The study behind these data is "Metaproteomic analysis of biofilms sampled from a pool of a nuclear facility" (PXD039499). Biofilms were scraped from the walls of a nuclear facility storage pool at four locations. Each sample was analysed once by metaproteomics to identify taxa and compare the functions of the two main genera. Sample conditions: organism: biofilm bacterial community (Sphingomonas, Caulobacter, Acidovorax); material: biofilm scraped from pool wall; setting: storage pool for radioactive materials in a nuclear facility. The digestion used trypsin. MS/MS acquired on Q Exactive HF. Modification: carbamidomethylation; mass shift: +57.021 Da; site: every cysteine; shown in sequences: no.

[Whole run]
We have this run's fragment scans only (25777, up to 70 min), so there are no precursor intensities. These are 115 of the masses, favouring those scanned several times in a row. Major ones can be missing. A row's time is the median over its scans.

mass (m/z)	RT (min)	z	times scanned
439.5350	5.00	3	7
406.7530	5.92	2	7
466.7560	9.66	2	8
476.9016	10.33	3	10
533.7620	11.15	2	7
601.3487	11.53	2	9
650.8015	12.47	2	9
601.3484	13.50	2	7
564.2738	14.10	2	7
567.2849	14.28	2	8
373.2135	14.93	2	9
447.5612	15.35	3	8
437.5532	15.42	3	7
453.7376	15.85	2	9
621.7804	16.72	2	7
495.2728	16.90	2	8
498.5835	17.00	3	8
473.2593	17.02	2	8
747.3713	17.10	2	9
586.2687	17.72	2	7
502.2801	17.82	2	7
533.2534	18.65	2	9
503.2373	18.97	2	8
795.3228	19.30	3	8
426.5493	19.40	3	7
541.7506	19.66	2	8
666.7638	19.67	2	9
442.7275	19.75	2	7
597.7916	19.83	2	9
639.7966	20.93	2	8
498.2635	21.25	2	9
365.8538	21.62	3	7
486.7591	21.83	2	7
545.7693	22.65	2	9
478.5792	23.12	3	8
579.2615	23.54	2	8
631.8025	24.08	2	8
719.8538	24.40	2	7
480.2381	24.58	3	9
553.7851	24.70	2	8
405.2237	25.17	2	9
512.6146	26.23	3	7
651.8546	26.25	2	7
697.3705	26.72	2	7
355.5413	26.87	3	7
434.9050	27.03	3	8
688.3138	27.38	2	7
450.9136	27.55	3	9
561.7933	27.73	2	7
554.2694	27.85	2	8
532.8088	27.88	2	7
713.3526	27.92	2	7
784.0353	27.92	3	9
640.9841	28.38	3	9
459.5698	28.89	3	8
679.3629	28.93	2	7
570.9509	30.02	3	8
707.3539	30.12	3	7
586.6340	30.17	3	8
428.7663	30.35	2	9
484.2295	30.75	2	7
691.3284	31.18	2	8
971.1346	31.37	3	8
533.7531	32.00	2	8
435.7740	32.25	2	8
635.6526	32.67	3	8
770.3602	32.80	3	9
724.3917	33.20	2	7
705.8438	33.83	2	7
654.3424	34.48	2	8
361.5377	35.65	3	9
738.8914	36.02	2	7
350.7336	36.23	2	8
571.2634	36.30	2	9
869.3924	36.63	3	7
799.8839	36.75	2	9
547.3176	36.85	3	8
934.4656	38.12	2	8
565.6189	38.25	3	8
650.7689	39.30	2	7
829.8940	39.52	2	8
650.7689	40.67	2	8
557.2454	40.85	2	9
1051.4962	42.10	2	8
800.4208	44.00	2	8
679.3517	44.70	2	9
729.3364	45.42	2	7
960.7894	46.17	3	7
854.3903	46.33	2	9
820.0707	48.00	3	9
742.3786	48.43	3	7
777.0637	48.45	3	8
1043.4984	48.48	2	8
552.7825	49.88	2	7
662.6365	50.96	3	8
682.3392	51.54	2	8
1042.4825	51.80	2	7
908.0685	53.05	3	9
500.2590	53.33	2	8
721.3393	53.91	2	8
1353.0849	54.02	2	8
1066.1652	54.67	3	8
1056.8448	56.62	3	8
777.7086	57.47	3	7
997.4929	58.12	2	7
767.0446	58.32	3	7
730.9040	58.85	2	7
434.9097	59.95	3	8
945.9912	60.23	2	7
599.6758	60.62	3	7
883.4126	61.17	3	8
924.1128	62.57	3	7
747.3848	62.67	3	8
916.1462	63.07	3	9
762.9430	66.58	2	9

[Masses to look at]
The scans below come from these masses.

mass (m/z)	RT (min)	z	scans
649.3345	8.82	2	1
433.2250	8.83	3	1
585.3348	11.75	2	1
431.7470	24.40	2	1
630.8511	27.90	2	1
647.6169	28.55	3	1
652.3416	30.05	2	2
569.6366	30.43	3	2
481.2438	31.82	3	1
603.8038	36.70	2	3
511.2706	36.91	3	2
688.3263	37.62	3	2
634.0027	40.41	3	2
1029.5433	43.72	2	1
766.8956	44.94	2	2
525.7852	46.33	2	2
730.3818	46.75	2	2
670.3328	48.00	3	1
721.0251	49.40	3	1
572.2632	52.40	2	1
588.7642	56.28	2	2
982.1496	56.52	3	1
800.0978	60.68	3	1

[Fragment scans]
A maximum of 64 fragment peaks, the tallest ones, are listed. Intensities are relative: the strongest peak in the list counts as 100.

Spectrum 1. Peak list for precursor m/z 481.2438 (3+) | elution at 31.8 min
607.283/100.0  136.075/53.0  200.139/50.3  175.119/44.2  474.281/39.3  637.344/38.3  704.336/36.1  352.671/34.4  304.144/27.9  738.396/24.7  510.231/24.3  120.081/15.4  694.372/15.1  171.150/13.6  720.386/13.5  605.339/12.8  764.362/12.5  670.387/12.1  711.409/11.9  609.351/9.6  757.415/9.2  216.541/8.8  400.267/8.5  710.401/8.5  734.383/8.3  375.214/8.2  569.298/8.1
Proposed sequence: RAFVYTPPGYDR [almost certain]
Ion assignments: y1 = 175.119; y4 = 510.231; y5 = 607.283; y5 2+ = 304.144; y6 = 704.336; y6 2+ = 352.671; b3 = 375.214; b4 = 474.281; b5 = 637.344; b6 = 738.396; b6-H2O = 720.386; a5 = 609.351; a6 = 710.401; F immonium = 120.081; Y immonium = 136.075

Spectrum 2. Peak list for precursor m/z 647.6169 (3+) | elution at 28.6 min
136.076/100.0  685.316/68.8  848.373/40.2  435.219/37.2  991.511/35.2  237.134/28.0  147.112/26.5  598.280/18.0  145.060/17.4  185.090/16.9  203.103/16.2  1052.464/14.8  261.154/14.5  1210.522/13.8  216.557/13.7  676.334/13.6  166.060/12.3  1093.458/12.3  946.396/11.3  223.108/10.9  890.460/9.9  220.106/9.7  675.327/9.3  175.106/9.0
Proposed sequence: SGTNSFHGTGFYSYSSNK [almost certain]
Ion assignments: y1 = 147.112; y2 = 261.154; y4 = 435.219; y5 = 598.280; y6 = 685.316; y7 = 848.373; y9 = 1052.464; y11 = 1210.522; b2 = 145.060; b10 = 946.396; b11 = 1093.458; Y immonium = 136.076

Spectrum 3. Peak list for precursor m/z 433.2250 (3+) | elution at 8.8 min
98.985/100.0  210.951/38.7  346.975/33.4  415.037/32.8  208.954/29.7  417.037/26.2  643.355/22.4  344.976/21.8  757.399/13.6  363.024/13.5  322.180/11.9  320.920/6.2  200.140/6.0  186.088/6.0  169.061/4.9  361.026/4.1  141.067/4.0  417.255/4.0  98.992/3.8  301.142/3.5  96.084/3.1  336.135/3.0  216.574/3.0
Proposed sequence: ANNLQNPENKR [highly likely]
Ion assignments: y3 = 417.255; y5 = 643.355; y5 2+ = 322.180; y6 = 757.399; b2 = 186.088; b2-NH3 = 169.061

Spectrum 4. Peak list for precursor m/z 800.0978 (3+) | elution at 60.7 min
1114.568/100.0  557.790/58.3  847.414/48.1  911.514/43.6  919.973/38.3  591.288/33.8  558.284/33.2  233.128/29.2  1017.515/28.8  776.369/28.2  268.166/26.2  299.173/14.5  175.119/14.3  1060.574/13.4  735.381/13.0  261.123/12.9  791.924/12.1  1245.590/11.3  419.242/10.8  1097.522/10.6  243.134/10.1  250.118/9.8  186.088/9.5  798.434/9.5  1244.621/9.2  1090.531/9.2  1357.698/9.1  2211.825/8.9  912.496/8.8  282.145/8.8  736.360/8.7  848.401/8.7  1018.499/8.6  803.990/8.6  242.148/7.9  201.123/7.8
Proposed sequence: LGAAVIESGIPYLPGIANAGDIMR [highly likely]
Ion assignments: y1 = 175.119; y3 = 419.242; y5 = 591.288; y7 = 776.369; y8 = 847.414; y10 = 1017.515; y11 = 1114.568; y11 2+ = 557.790; b3 = 242.148; b9 = 798.434; b10 = 911.514; y11-NH3 = 1097.522; y14-H2O 2+ = 735.381; y15-H2O 2+ = 791.924; internal AN = 186.088; internal PY-CO = 233.128; internal IE = 243.134; internal PY = 261.123; internal GIP = 268.166; internal IAN = 299.173

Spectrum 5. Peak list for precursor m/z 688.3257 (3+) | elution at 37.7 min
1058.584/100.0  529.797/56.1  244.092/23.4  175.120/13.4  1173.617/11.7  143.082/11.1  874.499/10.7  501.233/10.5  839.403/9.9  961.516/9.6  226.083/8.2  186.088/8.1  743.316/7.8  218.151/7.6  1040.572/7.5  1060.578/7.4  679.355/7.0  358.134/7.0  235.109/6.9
Proposed sequence: AADQGGQDFDPSTEDLIKR [highly likely]
Ion assignments: y1 = 175.120; y7 = 874.499; y9 = 1058.584; y9 2+ = 529.797; y10 = 1173.617; y15 2+ = 839.403; b2 = 143.082; y9-H2O = 1040.572; internal QG = 186.088; internal DQ = 244.092; internal DQGG = 358.134

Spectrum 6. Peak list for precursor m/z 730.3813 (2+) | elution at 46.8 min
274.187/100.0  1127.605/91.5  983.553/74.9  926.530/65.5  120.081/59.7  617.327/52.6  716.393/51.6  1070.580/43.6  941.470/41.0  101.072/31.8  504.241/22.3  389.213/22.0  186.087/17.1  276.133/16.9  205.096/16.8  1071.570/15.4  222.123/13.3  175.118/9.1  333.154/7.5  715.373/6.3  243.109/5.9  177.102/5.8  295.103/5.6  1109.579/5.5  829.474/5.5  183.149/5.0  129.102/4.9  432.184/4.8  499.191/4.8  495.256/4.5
Proposed sequence: FGQGSGPIVLDDVR [almost certain]
Ion assignments: y1 = 175.118; y2 = 274.187; y3 = 389.213; y4 = 504.241; y5 = 617.327; y6 = 716.393; y7 = 829.474; y8 = 926.530; y9 = 983.553; y10 = 1070.580; y11 = 1127.605; b2 = 205.096; b3 = 333.154; y11-H2O = 1109.579; a2 = 177.102; internal GQ = 186.087; internal GQG = 243.109; Q immonium = 101.072; F immonium = 120.081

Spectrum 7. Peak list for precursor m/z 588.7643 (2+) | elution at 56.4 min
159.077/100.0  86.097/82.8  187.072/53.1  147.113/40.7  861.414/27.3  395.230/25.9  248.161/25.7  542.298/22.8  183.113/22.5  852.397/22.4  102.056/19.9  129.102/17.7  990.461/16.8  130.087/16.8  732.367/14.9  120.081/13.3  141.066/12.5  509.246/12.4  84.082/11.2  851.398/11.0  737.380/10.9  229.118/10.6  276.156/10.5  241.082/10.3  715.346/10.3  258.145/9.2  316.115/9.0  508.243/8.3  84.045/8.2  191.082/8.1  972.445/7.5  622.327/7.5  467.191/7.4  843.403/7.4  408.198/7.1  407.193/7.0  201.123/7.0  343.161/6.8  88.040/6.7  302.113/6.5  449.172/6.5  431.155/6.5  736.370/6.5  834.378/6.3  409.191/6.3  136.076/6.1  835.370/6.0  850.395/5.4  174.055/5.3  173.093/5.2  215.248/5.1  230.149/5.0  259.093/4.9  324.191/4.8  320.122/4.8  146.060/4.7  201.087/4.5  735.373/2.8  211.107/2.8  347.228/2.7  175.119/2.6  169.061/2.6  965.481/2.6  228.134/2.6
Proposed sequence: unknown

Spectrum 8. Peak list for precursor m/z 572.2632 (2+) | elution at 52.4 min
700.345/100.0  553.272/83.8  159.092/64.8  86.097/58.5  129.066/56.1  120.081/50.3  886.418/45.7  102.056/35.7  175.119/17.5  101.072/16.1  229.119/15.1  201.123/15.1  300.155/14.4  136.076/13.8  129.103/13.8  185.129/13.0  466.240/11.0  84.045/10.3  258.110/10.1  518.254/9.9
Proposed sequence: GAEWFSSFGR [almost certain]
Ion assignments: y1 = 175.119; y4 = 466.240; y5 = 553.272; y6 = 700.345; y7 = 886.418; b2 = 129.066; b3 = 258.110; a2 = 101.072; E-H2O immonium = 84.045; E immonium = 102.056; F immonium = 120.081; W immonium = 159.092

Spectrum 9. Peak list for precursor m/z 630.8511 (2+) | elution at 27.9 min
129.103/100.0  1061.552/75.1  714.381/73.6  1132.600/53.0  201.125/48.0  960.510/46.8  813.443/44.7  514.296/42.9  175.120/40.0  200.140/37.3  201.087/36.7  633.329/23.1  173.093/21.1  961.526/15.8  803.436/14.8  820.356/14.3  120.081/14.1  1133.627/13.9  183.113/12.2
Proposed sequence: KATFVAEPLER [almost certain]
Ion assignments: y1 = 175.120; y4 = 514.296; y6 = 714.381; y7 = 813.443; y8 = 960.510; y9 = 1061.552; y10 = 1132.600; b2 = 200.140; b2-NH3 = 183.113; internal AT = 173.093; internal AE = 201.087; F immonium = 120.081

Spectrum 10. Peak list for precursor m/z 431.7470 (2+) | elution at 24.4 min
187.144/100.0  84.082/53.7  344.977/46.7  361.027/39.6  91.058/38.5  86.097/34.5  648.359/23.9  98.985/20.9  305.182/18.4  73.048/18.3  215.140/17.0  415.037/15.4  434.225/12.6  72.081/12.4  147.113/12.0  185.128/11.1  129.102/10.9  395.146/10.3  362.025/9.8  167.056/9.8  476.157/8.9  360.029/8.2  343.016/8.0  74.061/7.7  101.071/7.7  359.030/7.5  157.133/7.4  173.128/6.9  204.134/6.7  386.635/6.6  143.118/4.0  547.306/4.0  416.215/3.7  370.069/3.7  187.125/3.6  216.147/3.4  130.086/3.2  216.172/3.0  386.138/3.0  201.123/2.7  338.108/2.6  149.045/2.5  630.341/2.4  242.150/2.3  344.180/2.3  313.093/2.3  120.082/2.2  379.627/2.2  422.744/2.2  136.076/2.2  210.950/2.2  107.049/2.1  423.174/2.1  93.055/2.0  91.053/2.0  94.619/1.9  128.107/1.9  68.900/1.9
Proposed sequence: TLTLETGK [almost certain]
Ion assignments: y1 = 147.113; y2 = 204.134; y3 = 305.182; y4 = 434.225; y5 = 547.306; y6 = 648.359; b2 = 215.140; y1-H2O = 129.102; y1-NH3 = 130.086; y4-H2O = 416.215; y6-H2O = 630.341; a1 = 74.061; a2 = 187.144; precursor-H2O 2+ = 422.744; internal TLE = 344.180; K-NH3 immonium = 84.082; L/I immonium = 86.097

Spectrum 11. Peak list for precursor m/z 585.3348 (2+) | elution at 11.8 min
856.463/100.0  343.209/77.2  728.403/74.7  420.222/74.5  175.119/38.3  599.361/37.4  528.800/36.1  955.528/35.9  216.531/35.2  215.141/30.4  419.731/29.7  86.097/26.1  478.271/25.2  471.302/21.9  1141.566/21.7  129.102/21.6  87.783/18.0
Proposed sequence: LTVQEQKPAR [almost certain]
Ion assignments: y1 = 175.119; y3 = 343.209; y4 = 471.302; y5 = 599.361; y6 = 728.403; y7 = 856.463; y8 = 955.528; y8 2+ = 478.271; y9 2+ = 528.800; b2 = 215.141; y7-H2O 2+ = 419.731; y7-NH3 2+ = 420.222; L/I immonium = 86.097

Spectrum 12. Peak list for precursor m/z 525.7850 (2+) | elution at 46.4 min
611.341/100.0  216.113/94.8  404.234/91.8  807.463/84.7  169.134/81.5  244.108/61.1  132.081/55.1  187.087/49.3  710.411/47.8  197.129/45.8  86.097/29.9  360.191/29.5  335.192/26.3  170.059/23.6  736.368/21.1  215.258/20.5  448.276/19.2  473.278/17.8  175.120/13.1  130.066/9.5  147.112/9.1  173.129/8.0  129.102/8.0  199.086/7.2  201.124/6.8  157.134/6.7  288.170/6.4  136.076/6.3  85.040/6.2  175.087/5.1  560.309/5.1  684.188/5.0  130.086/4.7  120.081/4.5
Proposed sequence: GWPVYLSTK [almost certain]
Ion assignments: y1 = 147.112; y3 = 335.192; y4 = 448.276; y5 = 611.341; y6 = 710.411; y7 = 807.463; y7 2+ = 404.234; b2 = 244.108; y1-H2O = 129.102; y1-NH3 = 130.086; a2 = 216.113; internal PV-CO = 169.134; internal LS-CO = 173.129; internal PV = 197.129; internal LS = 201.124; internal PVY = 360.191; internal PVYL = 473.278; internal PVYLS = 560.309; L/I immonium = 86.097; Y immonium = 136.076

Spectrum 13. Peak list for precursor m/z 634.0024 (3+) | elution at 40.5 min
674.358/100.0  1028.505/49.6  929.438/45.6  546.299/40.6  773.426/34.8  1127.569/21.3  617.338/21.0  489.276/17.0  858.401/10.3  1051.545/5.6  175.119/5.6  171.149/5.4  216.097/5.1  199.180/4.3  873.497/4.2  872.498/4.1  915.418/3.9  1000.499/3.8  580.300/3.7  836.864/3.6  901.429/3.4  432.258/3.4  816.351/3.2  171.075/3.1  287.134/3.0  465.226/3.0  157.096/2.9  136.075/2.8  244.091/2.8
Proposed sequence: IIDHTYDAVVVGAGGSGLR [almost certain]
Ion assignments: y1 = 175.119; y4 = 432.258; y5 = 489.276; y6 = 546.299; y7 = 617.338; y8 = 674.358; y9 = 773.426; y10 = 872.498; b7 = 858.401; b8 = 929.438; b8 2+ = 465.226; b9 = 1028.505; b10 = 1127.569; a2 = 199.180; internal VG = 157.096; Y immonium = 136.075; y10 isotope = 873.497

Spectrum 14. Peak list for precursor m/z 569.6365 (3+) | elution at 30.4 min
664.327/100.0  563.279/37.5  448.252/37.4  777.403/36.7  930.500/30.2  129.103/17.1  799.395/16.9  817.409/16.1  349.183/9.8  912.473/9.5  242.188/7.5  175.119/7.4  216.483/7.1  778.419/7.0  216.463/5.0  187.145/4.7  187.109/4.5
Proposed sequence: LKQSDSGTLITDVSSR [almost certain]
Ion assignments: y1 = 175.119; y3 = 349.183; y4 = 448.252; y5 = 563.279; y6 = 664.327; y7 = 777.403; b2 = 242.188; b8 = 817.409; b9 = 930.500; b8-H2O = 799.395; b9-H2O = 912.473; internal VS = 187.109

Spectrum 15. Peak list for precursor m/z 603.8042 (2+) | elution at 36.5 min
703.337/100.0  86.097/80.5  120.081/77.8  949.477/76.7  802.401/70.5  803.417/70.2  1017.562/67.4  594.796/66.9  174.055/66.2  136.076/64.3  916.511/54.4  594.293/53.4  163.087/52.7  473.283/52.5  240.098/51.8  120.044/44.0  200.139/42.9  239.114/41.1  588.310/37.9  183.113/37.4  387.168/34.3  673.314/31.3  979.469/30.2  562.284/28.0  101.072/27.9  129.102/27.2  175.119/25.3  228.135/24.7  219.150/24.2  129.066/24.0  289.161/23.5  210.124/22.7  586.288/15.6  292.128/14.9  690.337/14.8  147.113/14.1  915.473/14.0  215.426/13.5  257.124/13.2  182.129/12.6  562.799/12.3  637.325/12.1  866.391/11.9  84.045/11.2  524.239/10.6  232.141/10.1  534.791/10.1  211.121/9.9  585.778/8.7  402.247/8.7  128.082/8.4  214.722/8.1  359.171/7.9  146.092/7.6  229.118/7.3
Proposed sequence: QQFVDDALGGR selected as M+1 [almost certain]
Ion assignments: y1 = 175.119; y2 = 232.141; y3 = 289.161; y4 = 402.247; y5 = 473.283; y6 = 588.310; y7 = 703.337; y8 = 802.401; y9 = 949.477; b2 = 257.124; b2-H2O = 239.114; b2-NH3 = 240.098; b3-NH3 = 387.168; a1 = 101.072; precursor-H2O 2+ = 594.293; internal LGG = 228.135; Q-NH3 immonium = 84.045; L/I immonium = 86.097; F immonium = 120.081; precursor-H2O 2+ isotope = 594.796

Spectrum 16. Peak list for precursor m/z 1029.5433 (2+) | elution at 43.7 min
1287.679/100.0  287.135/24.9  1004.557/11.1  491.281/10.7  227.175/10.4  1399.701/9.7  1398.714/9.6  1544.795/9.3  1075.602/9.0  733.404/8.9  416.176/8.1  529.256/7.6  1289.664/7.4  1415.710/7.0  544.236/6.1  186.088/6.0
Proposed sequence: LITGQEQPDAGTIEIGSTVK selected as M+1 [highly likely]
Ion assignments: y5 = 491.281; y7 = 733.404; y10 = 1004.557; y11 = 1075.602; y13 = 1287.679; y14 = 1415.710; y15 = 1544.795; b2 = 227.175; y14-NH3 = 1398.714; internal GQ = 186.088; internal TGQ = 287.135; internal TGQE = 416.176

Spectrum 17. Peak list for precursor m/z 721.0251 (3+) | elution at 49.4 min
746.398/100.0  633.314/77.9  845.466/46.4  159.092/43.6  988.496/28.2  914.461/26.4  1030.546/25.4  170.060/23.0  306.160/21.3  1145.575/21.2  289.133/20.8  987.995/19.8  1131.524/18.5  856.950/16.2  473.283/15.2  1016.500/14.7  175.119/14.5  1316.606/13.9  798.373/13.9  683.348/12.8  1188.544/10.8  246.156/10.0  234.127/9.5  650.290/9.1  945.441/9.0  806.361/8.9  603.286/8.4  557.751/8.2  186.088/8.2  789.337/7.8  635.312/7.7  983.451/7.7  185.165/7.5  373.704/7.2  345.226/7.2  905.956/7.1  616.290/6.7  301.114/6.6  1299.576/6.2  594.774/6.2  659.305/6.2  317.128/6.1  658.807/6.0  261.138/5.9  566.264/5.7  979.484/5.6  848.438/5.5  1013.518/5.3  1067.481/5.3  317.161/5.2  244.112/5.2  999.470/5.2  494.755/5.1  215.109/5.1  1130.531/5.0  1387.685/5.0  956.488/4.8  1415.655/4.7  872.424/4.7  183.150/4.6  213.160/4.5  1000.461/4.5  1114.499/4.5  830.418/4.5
Proposed sequence: WFDNRSPIDGQVICQVAR [almost certain]
Ion assignments: y1 = 175.119; y2 = 246.156; y3 = 345.226; y4 = 473.283; y5 = 633.314; y5 2+ = 317.161; y6 = 746.398; y6 2+ = 373.704; y7 = 845.466; y9 = 1030.546; y10 = 1145.575; y15 2+ = 856.950; y16 2+ = 914.461; y17 2+ = 987.995; b6 = 806.361; b8 = 1016.500; b9 = 1131.524; b9 2+ = 566.264; b10 = 1188.544; b10 2+ = 594.774; b11 = 1316.606; b11 2+ = 658.807; y5-NH3 = 616.290; y9-NH3 = 1013.518; y15-NH3 2+ = 848.438; y16-NH3 2+ = 905.956; y17-NH3 2+ = 979.484; b6-NH3 = 789.337; b8-NH3 = 999.470; b9-NH3 = 1114.499; b9-NH3 2+ = 557.751; b11-NH3 = 1299.576; b11-NH3 2+ = 650.290; a2 = 306.160; a8 = 988.496; internal VI-CO = 185.165; internal GQ = 186.088; internal VI = 213.160; internal DGQ = 301.114; W immonium = 159.092; b11 2+ isotope = 659.305

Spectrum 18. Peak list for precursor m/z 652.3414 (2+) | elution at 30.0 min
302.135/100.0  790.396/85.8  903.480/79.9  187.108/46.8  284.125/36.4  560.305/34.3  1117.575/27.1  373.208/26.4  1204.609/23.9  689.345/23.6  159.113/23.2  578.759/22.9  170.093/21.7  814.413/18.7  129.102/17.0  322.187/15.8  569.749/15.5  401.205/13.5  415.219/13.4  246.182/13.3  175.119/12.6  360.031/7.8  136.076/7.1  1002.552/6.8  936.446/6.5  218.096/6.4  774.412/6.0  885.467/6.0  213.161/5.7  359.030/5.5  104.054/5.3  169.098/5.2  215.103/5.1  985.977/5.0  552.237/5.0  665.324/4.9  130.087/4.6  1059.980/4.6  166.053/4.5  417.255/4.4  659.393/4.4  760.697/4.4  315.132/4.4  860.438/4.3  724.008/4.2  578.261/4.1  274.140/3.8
Proposed sequence: VSDVLTEGQEVK [almost certain]
Ion assignments: y2 = 246.182; y5 = 560.305; y6 = 689.345; y7 = 790.396; y8 = 903.480; y9 = 1002.552; y10 = 1117.575; y11 = 1204.609; b2 = 187.108; b3 = 302.135; b4 = 401.205; y1-H2O = 129.102; y1-NH3 = 130.087; y8-H2O = 885.467; b2-H2O = 169.098; b3-H2O = 284.125; a2 = 159.113; a3 = 274.140; a4 = 373.208; internal VL = 213.161; internal DV = 215.103; internal EGQ = 315.132; internal SDVL = 415.219

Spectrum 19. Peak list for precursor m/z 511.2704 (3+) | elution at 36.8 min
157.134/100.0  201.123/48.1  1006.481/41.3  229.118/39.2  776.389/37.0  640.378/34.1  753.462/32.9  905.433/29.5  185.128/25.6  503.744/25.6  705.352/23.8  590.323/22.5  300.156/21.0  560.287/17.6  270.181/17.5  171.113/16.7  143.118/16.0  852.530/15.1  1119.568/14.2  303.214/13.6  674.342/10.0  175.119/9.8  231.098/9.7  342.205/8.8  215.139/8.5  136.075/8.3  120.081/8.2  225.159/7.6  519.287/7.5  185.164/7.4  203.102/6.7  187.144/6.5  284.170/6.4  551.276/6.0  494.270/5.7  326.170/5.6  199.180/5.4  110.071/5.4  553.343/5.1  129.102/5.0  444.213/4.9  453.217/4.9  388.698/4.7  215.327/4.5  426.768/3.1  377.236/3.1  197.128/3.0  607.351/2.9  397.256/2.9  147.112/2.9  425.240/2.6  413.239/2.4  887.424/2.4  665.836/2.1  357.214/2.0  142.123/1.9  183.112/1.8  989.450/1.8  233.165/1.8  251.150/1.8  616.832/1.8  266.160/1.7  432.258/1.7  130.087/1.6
Proposed sequence: AIDILTEADASEKR [almost certain]
Ion assignments: y1 = 175.119; y2 = 303.214; y3 = 432.258; y4 = 519.287; y5 = 590.323; y6 = 705.352; y7 = 776.389; y7 2+ = 388.698; y8 = 905.433; y8 2+ = 453.217; y9 = 1006.481; y9 2+ = 503.744; y10 = 1119.568; y10 2+ = 560.287; y11 2+ = 616.832; y12 2+ = 674.342; b2 = 185.128; b3 = 300.156; b4 = 413.239; y8-H2O = 887.424; y8-H2O 2+ = 444.213; y9-NH3 = 989.450; y10-H2O 2+ = 551.276; a2 = 157.134; internal LT-CO = 187.144; internal LT-H2O = 197.128; internal ID-CO = 201.123; internal TE-CO = 203.102; internal LT = 215.139; internal ID = 229.118; internal TE = 231.098; internal IDI = 342.205
Another precursor seems to contribute: GLVLSGVLHK (2+, m/z 511.82): y1 = 147.112; b2 = 171.113; b3 = 270.181; y2 = 284.170; y3 = 397.256; y5 = 553.343; y6 = 640.378; y7 = 753.462; y8 = 852.530

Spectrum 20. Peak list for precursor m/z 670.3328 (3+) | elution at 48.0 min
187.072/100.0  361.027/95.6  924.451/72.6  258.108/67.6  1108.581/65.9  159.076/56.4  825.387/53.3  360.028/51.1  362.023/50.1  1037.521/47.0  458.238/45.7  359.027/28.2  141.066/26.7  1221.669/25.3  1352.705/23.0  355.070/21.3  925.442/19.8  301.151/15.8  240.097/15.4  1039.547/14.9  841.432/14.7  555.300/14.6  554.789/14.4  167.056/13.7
Proposed sequence: GEAADGGVMIAIVTHEGPER [highly likely]
Ion assignments: y4 = 458.238; y7 = 825.387; y8 = 924.451; y9 = 1037.521; y10 = 1108.581; y10 2+ = 554.789; y11 = 1221.669; y12 = 1352.705; b2 = 187.072; b3 = 258.108; b3-H2O = 240.097; a2 = 159.076

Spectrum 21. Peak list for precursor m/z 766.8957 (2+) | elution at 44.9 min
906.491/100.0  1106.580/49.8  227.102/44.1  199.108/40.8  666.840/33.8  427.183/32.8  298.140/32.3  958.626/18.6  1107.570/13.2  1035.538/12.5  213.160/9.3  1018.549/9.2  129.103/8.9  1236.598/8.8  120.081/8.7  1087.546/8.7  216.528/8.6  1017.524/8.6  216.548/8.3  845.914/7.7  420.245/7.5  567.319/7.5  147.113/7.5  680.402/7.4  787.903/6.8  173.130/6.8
Proposed sequence: LSPEAEPEIFATTK [almost certain]
Ion assignments: y1 = 147.113; y4 = 420.245; y5 = 567.319; y6 = 680.402; y8 = 906.491; y9 = 1035.538; y10 = 1106.580; y12 2+ = 666.840; y1-H2O = 129.103; y9-H2O = 1017.524; a2 = 173.130; internal PE-CO = 199.108; internal PE = 227.102; internal PEA = 298.140; internal PEAE = 427.183; F immonium = 120.081

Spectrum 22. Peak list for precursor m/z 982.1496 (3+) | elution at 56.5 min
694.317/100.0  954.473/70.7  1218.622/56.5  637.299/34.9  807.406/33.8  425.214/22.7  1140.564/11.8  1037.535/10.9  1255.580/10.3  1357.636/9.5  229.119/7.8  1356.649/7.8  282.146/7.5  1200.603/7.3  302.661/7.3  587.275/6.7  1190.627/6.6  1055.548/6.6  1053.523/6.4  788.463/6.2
Proposed sequence: VEGTLFLHSAYPTTATDSVFLGPDSYR [highly likely]
Ion assignments: y3 = 425.214; y5 = 637.299; y6 = 694.317; y7 = 807.406; y8 = 954.473; y9 = 1053.523; y10 = 1140.564; y11 = 1255.580; y12 = 1356.649; b2 = 229.119; b10 = 1055.548; b11 = 1218.622; b10-H2O = 1037.535; b11-H2O = 1200.603; a11 = 1190.627

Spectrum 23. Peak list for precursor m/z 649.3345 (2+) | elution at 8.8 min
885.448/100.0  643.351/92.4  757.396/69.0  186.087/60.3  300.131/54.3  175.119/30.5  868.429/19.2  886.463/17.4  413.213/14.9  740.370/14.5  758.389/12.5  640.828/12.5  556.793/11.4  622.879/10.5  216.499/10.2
The same neutral mass as scan 3, in a different charge state and at about the same time. The peaks in common include scan 3's b2, y5 and y6.
Proposed sequence: ANNLQNPENKR [almost certain]
Ion assignments: y1 = 175.119; y5 = 643.351; y6 = 757.396; y7 = 885.448; y9 2+ = 556.793; b2 = 186.087; b3 = 300.131; b4 = 413.213; y6-NH3 = 740.370; y7-NH3 = 868.429; precursor-NH3 2+ = 640.828

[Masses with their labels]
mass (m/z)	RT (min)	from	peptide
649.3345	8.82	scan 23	ANNLQNPENKR
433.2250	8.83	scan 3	ANNLQNPENKR
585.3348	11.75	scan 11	LTVQEQKPAR
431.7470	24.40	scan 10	TLTLETGK
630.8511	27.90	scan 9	KATFVAEPLER
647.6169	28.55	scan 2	SGTNSFHGTGFYSYSSNK
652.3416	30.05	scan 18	VSDVLTEGQEVK
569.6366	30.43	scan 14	LKQSDSGTLITDVSSR
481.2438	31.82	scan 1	RAFVYTPPGYDR
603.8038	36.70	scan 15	QQFVDDALGGR selected as M+1
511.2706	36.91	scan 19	AIDILTEADASEKR
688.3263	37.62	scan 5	AADQGGQDFDPSTEDLIKR
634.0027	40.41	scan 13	IIDHTYDAVVVGAGGSGLR
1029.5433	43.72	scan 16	LITGQEQPDAGTIEIGSTVK selected as M+1
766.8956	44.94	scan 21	LSPEAEPEIFATTK
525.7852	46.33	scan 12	GWPVYLSTK
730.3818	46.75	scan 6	FGQGSGPIVLDDVR
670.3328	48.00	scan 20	GEAADGGVMIAIVTHEGPER
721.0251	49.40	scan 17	WFDNRSPIDGQVICQVAR
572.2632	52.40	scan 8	GAEWFSSFGR
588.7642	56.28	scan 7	unassigned
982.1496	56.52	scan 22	VEGTLFLHSAYPTTATDSVFLGPDSYR
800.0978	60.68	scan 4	LGAAVIESGIPYLPGIANAGDIMR